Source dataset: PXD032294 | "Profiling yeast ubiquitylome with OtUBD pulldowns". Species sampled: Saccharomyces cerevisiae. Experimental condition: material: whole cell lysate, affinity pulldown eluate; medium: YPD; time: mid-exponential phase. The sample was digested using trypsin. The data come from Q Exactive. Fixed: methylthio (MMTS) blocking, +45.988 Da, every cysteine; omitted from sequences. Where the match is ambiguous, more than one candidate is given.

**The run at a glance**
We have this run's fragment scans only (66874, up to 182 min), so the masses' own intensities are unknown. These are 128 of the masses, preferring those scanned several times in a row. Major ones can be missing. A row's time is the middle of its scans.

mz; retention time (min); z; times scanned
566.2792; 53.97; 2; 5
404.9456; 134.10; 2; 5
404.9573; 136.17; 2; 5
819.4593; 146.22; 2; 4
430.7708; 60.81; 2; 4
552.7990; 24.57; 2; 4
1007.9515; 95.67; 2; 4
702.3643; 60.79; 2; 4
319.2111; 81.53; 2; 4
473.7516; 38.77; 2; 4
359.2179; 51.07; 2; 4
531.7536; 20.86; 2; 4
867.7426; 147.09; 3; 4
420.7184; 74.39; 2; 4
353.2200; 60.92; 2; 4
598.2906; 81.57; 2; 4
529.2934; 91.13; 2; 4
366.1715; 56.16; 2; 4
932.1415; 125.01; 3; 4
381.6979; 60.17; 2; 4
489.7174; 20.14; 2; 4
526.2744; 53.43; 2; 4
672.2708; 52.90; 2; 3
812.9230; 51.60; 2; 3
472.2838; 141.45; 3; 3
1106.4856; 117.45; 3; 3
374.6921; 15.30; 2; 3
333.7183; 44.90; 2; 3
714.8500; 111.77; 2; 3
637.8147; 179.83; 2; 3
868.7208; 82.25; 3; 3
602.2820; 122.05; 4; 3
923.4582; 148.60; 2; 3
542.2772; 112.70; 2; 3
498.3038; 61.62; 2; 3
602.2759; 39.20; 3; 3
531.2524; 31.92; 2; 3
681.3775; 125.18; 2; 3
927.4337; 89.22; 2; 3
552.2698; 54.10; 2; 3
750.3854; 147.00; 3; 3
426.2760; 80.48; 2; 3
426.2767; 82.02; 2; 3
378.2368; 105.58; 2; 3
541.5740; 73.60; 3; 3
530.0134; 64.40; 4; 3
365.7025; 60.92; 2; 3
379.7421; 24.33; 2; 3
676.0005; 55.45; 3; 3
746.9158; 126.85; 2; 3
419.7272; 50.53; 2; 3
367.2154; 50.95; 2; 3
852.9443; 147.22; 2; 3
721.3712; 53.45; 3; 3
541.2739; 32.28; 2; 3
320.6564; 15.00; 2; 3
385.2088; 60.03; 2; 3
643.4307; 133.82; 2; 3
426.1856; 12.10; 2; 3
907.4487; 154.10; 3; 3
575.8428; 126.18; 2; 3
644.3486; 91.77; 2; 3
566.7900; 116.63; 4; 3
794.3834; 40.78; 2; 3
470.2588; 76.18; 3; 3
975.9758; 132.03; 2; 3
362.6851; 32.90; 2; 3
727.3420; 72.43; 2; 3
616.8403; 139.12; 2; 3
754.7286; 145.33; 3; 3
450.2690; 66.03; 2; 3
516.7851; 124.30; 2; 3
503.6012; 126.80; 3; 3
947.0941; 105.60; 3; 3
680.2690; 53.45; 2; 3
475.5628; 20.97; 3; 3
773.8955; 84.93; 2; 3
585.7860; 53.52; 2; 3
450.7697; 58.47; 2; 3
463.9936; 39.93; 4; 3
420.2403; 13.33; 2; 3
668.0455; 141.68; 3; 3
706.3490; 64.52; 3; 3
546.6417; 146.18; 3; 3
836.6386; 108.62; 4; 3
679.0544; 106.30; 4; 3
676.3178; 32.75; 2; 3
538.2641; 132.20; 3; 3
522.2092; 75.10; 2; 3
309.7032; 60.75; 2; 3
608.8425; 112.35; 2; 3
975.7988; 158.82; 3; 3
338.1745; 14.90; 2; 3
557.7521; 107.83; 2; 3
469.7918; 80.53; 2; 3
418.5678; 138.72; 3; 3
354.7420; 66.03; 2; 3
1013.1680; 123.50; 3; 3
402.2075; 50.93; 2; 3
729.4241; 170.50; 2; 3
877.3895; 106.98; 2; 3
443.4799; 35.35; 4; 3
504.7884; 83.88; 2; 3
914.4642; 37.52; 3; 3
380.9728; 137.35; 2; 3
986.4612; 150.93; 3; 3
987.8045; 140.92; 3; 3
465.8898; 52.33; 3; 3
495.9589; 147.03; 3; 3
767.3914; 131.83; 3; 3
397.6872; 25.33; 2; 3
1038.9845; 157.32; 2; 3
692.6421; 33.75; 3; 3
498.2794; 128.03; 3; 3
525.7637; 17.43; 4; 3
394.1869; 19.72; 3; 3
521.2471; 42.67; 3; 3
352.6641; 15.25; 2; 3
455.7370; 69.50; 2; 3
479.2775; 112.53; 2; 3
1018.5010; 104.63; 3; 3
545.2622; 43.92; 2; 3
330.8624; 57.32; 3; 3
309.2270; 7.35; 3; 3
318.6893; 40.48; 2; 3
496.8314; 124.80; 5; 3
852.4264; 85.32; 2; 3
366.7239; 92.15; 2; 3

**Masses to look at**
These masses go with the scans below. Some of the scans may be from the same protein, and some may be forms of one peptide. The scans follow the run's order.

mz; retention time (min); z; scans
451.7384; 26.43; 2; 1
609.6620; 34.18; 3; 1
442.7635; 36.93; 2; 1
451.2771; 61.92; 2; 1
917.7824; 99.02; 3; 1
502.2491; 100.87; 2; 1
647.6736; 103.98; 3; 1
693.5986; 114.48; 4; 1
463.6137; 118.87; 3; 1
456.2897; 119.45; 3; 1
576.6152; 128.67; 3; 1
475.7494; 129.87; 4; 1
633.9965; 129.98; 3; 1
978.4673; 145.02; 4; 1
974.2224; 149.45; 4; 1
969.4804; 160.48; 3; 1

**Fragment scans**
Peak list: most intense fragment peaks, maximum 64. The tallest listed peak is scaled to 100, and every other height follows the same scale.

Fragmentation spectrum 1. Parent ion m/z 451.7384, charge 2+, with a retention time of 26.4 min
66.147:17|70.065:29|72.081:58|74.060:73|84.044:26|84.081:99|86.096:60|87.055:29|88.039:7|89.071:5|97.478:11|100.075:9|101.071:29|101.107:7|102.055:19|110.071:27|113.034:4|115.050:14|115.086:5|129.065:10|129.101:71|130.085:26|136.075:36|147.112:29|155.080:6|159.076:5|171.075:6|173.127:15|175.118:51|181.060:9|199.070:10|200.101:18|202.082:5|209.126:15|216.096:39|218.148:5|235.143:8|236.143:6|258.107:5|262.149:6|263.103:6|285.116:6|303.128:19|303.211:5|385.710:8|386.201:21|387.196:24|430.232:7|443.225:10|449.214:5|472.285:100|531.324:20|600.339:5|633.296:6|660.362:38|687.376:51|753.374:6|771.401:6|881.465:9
Assignment: TNSQPLSR, 0.99
Protein: Phosphatidylinositol 4-kinase PIK1 (PIK1, P39104)
Peak assignments:
- 472.285: y4
- 74.060: a1
- 86.096: imm(L/I)
- 687.376: y6
- 175.118: y1
- 216.096: b2
- 70.065: imm(P)
- 101.071: imm(Q)
- 87.055: imm(N)
- 84.044: imm(Q-NH3)
- 303.128: b3
- 443.225: prec-NH3²⁺
- 199.070: b2-NH3
- 285.116: b3-H2O
- 262.149: y2
- 600.339: y5

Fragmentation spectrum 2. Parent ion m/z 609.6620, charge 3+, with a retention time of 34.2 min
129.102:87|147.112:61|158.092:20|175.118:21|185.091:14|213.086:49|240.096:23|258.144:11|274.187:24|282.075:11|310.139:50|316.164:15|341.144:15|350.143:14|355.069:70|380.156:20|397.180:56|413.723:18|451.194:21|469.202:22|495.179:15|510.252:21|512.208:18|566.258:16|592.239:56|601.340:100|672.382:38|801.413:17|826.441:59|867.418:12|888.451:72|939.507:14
Assignment: KRPVDTEISEAPSNKR, 0.90
Protein: Ubiquitin-activating enzyme E1-like (UBA2, P52488)
Peak assignments:
- 601.340: y5
- 888.451: y8
- 826.441: b7
- 672.382: y6
- 175.118: y1
- 158.092: y1-NH3
- 413.723: b7²⁺
- 801.413: y7

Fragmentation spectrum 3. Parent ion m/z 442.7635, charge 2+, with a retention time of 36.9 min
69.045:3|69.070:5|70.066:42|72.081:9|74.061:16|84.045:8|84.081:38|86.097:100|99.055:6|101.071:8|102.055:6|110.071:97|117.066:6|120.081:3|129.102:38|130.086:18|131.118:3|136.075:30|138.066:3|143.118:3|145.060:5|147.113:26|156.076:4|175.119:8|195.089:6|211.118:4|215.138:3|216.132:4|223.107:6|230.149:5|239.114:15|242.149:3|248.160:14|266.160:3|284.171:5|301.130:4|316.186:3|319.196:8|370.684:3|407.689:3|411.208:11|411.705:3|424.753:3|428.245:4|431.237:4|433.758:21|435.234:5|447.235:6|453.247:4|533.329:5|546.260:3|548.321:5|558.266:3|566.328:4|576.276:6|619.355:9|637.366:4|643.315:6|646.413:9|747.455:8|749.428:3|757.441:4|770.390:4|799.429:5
Assignment: HTITLATK, 0.99
Protein: Coatomer subunit alpha (COP1, P53622)
Peak assignments:
- 86.097: imm(L/I)
- 110.071: imm(H)
- 129.102: y1-H2O
- 84.081: imm(K-NH3)
- 147.113: y1
- 433.758: prec-H2O²⁺
- 130.086: y1-NH3
- 74.061: imm(T)
- 239.114: b2
- 248.160: y2
- 619.355: b6-H2O
- 646.413: y6
- 747.455: y7
- 319.196: y3
- 548.321: b5-H2O
- 230.149: y2-H2O
- 435.234: b4-H2O
- 533.329: y5
- 453.247: b4
- 566.328: b5
- 637.366: b6
- 211.118: a2
- 316.186: int(TIT)
- 215.138: int(TI)

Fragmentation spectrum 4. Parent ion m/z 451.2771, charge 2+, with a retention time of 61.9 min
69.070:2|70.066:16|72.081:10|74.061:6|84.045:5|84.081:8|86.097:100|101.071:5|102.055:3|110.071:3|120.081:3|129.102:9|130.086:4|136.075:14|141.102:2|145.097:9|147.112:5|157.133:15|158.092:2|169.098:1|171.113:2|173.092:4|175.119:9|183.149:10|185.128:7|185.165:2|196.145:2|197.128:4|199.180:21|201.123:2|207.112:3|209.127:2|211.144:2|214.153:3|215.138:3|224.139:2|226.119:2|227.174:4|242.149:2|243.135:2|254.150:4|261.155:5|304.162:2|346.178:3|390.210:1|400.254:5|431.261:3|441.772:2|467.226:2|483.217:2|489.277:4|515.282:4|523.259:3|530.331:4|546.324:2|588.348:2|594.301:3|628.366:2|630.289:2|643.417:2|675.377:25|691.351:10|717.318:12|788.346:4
Assignment: LISVVNTR, 0.95
Protein: UBA domain-containing protein RUP1 (RUP1, Q12242)
Peak assignments:
- 86.097: imm(L/I)
- 675.377: y6
- 199.180: a2
- 72.081: imm(V)
- 175.119: y1
- 74.061: imm(T)
- 227.174: b2
- 489.277: y4
- 588.348: y5
- 201.123: int(IS)
- 158.092: y1-NH3
- 390.210: y3

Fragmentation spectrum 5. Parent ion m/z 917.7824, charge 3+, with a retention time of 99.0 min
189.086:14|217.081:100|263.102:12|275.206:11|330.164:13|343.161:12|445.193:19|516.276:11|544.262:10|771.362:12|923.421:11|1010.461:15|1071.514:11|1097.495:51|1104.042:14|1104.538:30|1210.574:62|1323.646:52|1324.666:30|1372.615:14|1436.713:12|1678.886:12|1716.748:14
Assignment: SELDVGNTNAANQIILSSSSSEEEKK with an M+1 precursor, 0.85
Protein: DNA primase large subunit (PRI2, P20457)
Peak assignments:
- 217.081: b2
- 1210.574: y11
- 1323.646: y12
- 1097.495: y10
- 1104.538: y21²⁺ isotope
- 445.193: b4
- 1010.461: y9
- 189.086: a2
- 1104.042: y21²⁺
- 330.164: b3
- 923.421: y8
- 275.206: y2
- 544.262: b5

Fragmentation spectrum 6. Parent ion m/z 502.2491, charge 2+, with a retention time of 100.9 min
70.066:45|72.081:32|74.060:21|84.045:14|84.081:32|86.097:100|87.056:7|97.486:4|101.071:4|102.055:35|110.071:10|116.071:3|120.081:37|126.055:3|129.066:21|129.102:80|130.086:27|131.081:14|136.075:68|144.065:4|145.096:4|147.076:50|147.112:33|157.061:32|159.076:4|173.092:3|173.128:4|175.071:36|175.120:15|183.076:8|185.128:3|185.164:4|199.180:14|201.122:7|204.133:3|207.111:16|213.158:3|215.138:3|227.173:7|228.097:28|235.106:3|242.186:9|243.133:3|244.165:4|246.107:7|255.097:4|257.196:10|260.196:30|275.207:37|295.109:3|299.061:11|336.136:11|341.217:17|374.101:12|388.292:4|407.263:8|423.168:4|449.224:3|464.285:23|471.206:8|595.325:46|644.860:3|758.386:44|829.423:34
Assignment: SSAYMGFLK, 0.99
Protein: Importin subunit beta-2 (KAP104, P38217)
Peak assignments:
- 86.097: imm(L/I)
- 129.102: y1-H2O
- 136.075: imm(Y)
- 147.076: a2
- 595.325: y5
- 758.386: y6
- 120.081: imm(F)
- 175.071: b2
- 829.423: y7
- 147.112: y1
- 157.061: b2-H2O
- 84.081: imm(K-NH3)
- 260.196: y2
- 228.097: b3-H2O
- 130.086: y1-NH3
- 464.285: y4
- 207.111: int(AY-CO)
- 131.081: int(SA-CO)
- 336.136: int(MGF)
- 242.186: y2-H2O
- 407.263: y3
- 246.107: b3
- 423.168: int(AYMG)
- 159.076: int(SA)
- 235.106: int(AY)
- 295.109: int(YM)

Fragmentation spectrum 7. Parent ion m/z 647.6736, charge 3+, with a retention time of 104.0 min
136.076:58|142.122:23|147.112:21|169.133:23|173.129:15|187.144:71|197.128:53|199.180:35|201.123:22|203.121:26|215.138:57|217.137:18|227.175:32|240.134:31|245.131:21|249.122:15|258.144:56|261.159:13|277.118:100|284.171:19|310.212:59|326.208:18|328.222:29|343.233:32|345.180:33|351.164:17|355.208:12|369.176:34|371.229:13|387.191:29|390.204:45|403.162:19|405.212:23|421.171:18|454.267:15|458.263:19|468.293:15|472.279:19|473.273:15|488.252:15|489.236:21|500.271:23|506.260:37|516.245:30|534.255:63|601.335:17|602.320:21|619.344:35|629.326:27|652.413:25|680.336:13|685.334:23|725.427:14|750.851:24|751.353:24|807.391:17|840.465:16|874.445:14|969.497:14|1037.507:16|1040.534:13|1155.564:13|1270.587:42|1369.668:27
Assignment: ITLLMVDDAEDEKLAHK, 0.99
Protein: Coatomer subunit alpha (COP1, P53622)
Peak assignments:
- 187.144: a2
- 310.212: b3-H2O
- 215.138: b2
- 197.128: b2-H2O
- 1270.587: y11
- 328.222: b3
- 1369.668: y12
- 751.353: y13²⁺ isotope
- 750.851: y13²⁺
- 685.334: y12²⁺
- 147.112: y1
- 284.171: y2
- 807.391: y14²⁺
- 468.293: y4
- 725.427: y6
- 969.497: y8
- 1155.564: y10
- 371.229: int(EKL)
- 1040.534: y9
- 355.208: y3

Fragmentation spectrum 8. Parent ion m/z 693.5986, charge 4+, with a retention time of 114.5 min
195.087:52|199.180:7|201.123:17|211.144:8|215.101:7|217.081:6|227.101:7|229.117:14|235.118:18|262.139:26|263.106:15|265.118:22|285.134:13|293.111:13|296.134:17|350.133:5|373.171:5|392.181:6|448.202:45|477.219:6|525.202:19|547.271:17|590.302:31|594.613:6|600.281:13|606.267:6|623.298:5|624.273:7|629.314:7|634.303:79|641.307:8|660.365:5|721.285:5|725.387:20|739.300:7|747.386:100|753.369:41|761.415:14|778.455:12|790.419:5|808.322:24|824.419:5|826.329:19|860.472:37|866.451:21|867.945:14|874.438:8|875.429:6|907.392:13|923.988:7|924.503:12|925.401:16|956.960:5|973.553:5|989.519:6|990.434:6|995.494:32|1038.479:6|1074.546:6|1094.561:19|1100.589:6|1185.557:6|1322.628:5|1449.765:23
Assignment: GHTNN[+0.9840]VDSVIFHPHQNLIISVGEDK, 0.60; or GHTN[+0.9840]NVDSVIFHPHQNLIISVGEDK, 0.35
Positional isomers that this scan does not fully resolve.
Protein: Coatomer subunit alpha (COP1, P53622)
Peak assignments (top candidate):
- 747.386: y7
- 634.303: y6
- 195.087: b2
- 448.202: y4
- 860.472: y8
- 590.302: int(PHQNL)
- 262.139: y2
- 808.322: b8-H2O
- 1449.765: y13
- 725.387: y13²⁺
- 826.329: b8
- 525.202: b5
- 235.118: int(HP)
- 547.271: y5
- 201.123: int(IS)
- 296.134: b3
- 925.401: b9
- 263.106: b5²⁺
- 600.281: b16³⁺
- 907.392: b9-H2O
- 285.134: int(FH)
- 923.988: y16²⁺
- 215.101: int(N[+0.9840]V)
- 739.300: b7
- 624.273: b6
- 477.219: int(PHQN)
- 1038.479: b10
- 1074.546: y19²⁺
- 606.267: b6-H2O
- 1185.557: b11
- 373.171: y3-H2O
- 721.285: b7-H2O
- 973.553: y9

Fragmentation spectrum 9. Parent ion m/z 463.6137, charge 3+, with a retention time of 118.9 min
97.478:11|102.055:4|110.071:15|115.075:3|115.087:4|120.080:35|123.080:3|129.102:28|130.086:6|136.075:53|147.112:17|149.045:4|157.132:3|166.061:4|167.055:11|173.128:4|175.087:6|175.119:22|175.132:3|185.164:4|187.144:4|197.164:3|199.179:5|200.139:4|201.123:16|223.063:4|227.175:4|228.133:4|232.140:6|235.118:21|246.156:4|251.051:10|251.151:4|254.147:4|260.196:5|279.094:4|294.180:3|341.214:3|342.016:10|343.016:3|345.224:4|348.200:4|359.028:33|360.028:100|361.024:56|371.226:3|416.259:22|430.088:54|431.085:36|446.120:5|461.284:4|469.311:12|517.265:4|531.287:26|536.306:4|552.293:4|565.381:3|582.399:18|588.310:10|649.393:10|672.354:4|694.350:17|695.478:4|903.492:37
Assignment: KNLIILYDAIGR, 0.99
Protein: Importin subunit beta-2 (KAP104, P38217)
Peak assignments:
- 136.075: imm(Y)
- 903.492: y8-NH3
- 531.287: y5
- 416.259: y4
- 175.119: y1
- 582.399: b5
- 694.350: y6
- 469.311: b4
- 232.140: y2
- 345.224: y3
- 695.478: b6

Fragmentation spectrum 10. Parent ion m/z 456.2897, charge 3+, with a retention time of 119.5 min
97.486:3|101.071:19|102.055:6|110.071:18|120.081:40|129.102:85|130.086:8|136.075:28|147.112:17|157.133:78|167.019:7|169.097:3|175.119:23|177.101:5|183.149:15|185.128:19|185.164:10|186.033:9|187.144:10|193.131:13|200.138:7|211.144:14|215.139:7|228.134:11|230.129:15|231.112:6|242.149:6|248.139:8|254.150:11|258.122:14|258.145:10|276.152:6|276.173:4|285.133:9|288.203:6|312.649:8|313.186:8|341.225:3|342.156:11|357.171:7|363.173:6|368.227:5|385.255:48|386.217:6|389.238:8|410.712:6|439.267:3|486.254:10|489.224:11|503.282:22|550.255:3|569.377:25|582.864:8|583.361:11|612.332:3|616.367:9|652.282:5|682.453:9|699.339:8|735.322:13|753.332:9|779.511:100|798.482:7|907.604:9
Assignment: ALQFKPLIAPIR, 0.99
Protein: Protein-lysine N-methyltransferase EFM3 (EFM3, P47163)
Peak assignments:
- 779.511: y7
- 157.133: a2
- 385.255: y3
- 120.081: imm(F)
- 569.377: y5
- 175.119: y1
- 185.128: b2
- 101.071: imm(Q)
- 183.149: int(PL-CO)
- 211.144: int(PL)
- 193.131: y3²⁺
- 583.361: y10-NH3²⁺
- 907.604: y8
- 682.453: y6
- 313.186: b3
- 798.482: b7
- 288.203: y2
- 242.149: int(LQ)
- 368.227: y3-NH3
- 169.097: int(AP)
- 439.267: y4-NH3
Likely co-fragmented peptide: GFHFYTLNLEK/3 at m/z 456.90, with y1 147.112, b3 342.156, y3 389.238, b4 489.224, y4 503.282, y5 616.367, b5 652.282, b6 753.332

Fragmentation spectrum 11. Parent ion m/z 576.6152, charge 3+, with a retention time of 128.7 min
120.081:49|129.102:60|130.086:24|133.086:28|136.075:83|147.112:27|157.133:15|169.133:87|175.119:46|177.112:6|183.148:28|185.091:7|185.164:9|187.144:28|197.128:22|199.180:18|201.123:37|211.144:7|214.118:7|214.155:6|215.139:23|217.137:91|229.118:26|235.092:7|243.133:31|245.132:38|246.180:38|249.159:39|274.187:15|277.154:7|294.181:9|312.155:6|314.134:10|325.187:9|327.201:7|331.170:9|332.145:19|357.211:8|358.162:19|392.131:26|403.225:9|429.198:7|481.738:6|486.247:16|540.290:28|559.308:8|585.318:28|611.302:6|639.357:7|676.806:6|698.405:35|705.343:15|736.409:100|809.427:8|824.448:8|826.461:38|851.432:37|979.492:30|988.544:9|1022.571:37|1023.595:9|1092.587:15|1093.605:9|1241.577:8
Assignment: IMLECLQDPVHEVR, 0.99
Protein: Importin subunit beta-2 (KAP104, P38217)
Peak assignments:
- 736.409: y6
- 217.137: a2
- 175.119: y1
- 245.132: b2
- 851.432: y7
- 979.492: y8
- 540.290: y4
- 392.131: int(LEC)
- 274.187: y2
- 1092.587: y9
- 403.225: y3
- 1241.577: y10
- 639.357: y5
- 312.155: int(DPV)
- 676.806: y11-H2O²⁺
- 481.738: y8-NH3²⁺

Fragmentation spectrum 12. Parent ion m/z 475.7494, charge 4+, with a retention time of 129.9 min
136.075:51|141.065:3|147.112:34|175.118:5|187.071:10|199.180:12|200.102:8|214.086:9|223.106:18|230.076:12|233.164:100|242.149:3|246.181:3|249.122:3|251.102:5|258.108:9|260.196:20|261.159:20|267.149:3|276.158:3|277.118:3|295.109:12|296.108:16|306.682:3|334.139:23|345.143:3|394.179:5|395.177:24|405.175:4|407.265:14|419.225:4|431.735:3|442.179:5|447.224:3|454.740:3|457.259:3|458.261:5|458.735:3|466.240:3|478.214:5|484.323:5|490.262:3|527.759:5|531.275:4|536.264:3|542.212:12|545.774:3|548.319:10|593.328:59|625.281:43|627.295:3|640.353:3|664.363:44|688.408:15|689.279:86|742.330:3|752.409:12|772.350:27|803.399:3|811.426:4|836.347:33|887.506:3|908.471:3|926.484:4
Assignment: HKNFLQASYFAGEFLK, 0.99
Protein: Coatomer subunit alpha (COP1, P53622)
Peak assignments:
- 593.328: y5
- 136.075: imm(Y)
- 664.363: y6
- 147.112: y1
- 334.139: int(GEF)
- 260.196: y2
- 407.265: y3
- 258.108: int(AGE)
- 531.275: y9²⁺
- 405.175: int(FAGE)
- 811.426: y7
- 926.484: b8
- 454.740: b8-H2O²⁺
- 908.471: b8-H2O
- 640.353: b5
- 447.224: int(GEFL)
- 536.264: b9-H2O²⁺

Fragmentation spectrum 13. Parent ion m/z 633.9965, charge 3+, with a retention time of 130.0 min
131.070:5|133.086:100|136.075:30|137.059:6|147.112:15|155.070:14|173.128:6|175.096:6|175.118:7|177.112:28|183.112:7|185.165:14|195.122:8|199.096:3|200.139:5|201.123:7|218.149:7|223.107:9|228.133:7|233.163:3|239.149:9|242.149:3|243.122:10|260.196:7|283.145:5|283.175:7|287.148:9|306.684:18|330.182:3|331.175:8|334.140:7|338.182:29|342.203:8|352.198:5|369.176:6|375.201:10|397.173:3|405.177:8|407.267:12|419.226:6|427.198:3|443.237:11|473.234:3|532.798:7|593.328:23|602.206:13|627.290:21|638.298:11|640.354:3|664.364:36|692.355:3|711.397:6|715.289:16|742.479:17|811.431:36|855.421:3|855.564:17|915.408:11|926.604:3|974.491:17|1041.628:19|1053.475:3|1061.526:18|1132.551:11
The same neutral mass as scan 12, in a different charge state and at about the same time. Recurring here: scan 12's b5, y1, y2, y3, y5, y6 and y7.
Assignment: HKNFLQASYFAGEFLK, 0.99
Protein: Coatomer subunit alpha (COP1, P53622)
Peak assignments:
- 664.364: y6
- 811.431: y7
- 136.075: imm(Y)
- 593.328: y5
- 1061.526: y9
- 974.491: y8
- 147.112: y1
- 407.267: y3
- 375.201: int(NFL)
- 405.177: int(FAGE)
- 260.196: y2
- 334.140: int(GEF)
- 640.354: b5

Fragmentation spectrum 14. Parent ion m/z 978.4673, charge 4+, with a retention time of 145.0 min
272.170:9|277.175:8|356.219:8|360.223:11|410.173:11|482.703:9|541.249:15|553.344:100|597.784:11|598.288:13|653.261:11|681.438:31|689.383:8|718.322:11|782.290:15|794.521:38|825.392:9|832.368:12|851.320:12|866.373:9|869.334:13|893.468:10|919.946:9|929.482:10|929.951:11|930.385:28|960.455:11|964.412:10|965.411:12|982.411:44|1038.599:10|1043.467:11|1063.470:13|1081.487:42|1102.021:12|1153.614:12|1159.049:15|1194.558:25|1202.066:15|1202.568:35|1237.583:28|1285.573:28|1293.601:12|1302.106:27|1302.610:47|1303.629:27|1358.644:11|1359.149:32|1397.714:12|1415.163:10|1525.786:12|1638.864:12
Assignment: M[+15.9949]VYNEESIVLLEASNDDDAFLEDKDEDIKPIAPR with an M+1 precursor, 0.85
Protein: Importin subunit beta-2 (KAP104, P38217)
Peak assignments:
- 553.344: y5
- 1302.610: y23²⁺ isotope
- 982.411: b8
- 1081.487: b9
- 794.521: y7
- 1202.568: y21²⁺ isotope
- 1359.149: y24²⁺ isotope
- 681.438: y6
- 1237.583: y22²⁺
- 1302.106: y23²⁺
- 1194.558: b10
- 1202.066: y21²⁺
- 1063.470: b9-H2O
- 869.334: b7
- 1638.864: y14
- 851.320: b7-H2O
- 1525.786: y13
- 1293.601: y23-NH3²⁺
- 1153.614: y10
- 965.411: b8-H2O isotope
- 1358.644: y24²⁺
- 410.173: b3
- 653.261: b5
- 893.468: y15²⁺
- 1038.599: y9
- 964.412: b8-H2O
- 825.392: y22³⁺
- 272.170: y2
- 356.219: int(LLE)
- 277.175: y5²⁺

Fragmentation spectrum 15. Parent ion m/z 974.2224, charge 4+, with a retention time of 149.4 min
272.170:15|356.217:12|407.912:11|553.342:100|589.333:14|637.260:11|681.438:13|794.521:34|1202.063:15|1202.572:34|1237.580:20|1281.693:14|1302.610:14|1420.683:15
Assignment: MVYNEESIVLLEASNDDDAFLEDKDEDIKPIAPR, 0.60
Protein: Importin subunit beta-2 (KAP104, P38217), if the peptide is right
Peak assignments:
- 553.342: y5
- 1202.572: y21²⁺ isotope
- 794.521: y7
- 1237.580: y22²⁺
- 1202.063: y21²⁺
- 272.170: y2
- 1420.683: b12
- 681.438: y6
- 356.217: int(LLE)
- 637.260: b5

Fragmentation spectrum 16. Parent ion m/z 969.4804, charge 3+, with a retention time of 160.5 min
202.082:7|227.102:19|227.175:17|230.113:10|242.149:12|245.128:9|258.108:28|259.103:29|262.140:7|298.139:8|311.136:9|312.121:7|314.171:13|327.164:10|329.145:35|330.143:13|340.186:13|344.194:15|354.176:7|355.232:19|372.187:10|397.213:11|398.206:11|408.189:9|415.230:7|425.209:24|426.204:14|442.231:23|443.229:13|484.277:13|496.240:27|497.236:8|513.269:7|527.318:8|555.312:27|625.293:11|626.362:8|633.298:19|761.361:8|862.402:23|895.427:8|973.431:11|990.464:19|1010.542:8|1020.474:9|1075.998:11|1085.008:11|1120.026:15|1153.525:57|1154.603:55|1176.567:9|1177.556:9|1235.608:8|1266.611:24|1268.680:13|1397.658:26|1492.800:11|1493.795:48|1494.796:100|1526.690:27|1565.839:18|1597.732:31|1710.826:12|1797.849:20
Assignment: LIQEALAQGNASLAEMIYQTQHSFDK, 0.99
Protein: Coatomer subunit alpha (COP1, P53622)
Peak assignments:
- 1153.525: y9
- 329.145: int(QEA)
- 1597.732: y13
- 1526.690: y12
- 496.240: y4
- 555.312: b5
- 1397.658: y11
- 1266.611: y10
- 442.231: int(IQEA)
- 862.402: y7
- 1797.849: y15
- 355.232: b3
- 990.464: y8
- 633.298: y5
- 227.175: b2
- 1120.026: y20²⁺
- 484.277: b4
- 314.171: int(EAL)
- 330.143: int(GNAS)
- 1710.826: y14
- 973.431: y8-NH3
- 625.293: y10-NH3²⁺
- 1075.998: y19-NH3²⁺
- 1020.474: y18²⁺
- 1176.567: y21²⁺
- 311.136: int(QEA-H2O)
- 527.318: a5
- 761.361: y6
- 262.140: y2

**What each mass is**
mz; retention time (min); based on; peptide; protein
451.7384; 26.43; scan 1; TNSQPLSR; PIK1
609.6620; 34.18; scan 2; KRPVDTEISEAPSNKR; UBA2
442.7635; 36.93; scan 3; HTITLATK; COP1
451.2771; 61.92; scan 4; LISVVNTR; RUP1
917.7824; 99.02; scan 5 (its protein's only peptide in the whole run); SELDVGNTNAANQIILSSSSSEEEKK with an M+1 precursor; PRI2 (rests on one peptide)
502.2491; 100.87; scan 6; SSAYMGFLK; KAP104
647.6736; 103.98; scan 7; ITLLMVDDAEDEKLAHK; COP1
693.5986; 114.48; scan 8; GHTNN[+0.9840]VDSVIFHPHQNLIISVGEDK (site uncertain); COP1
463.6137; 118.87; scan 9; KNLIILYDAIGR; KAP104
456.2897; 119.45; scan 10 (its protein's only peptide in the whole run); ALQFKPLIAPIR; EFM3 (rests on one peptide)
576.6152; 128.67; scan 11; IMLECLQDPVHEVR; KAP104
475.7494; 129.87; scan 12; HKNFLQASYFAGEFLK; COP1
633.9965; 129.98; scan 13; HKNFLQASYFAGEFLK; COP1
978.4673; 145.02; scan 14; M[+15.9949]VYNEESIVLLEASNDDDAFLEDKDEDIKPIAPR with an M+1 precursor; KAP104
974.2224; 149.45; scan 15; MVYNEESIVLLEASNDDDAFLEDKDEDIKPIAPR (uncertain); KAP104, if the peptide is right
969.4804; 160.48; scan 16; LIQEALAQGNASLAEMIYQTQHSFDK; COP1

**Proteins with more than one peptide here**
- Scans 3, 7, 8, 12, 13 and 16: 5 peptides of Coatomer subunit alpha (COP1, P53622). These scans cover residues 251-275, 513-520, 681-706, 1020-1036 and 1096-1111 of its 1201 residues.
- Scans 6, 9, 11 and 14: 4 peptides of Importin subunit beta-2 (KAP104, P38217). These scans cover residues 330-363, 561-572, 697-710 and 845-853 of its 918 residues. Scan 15 may belong here too.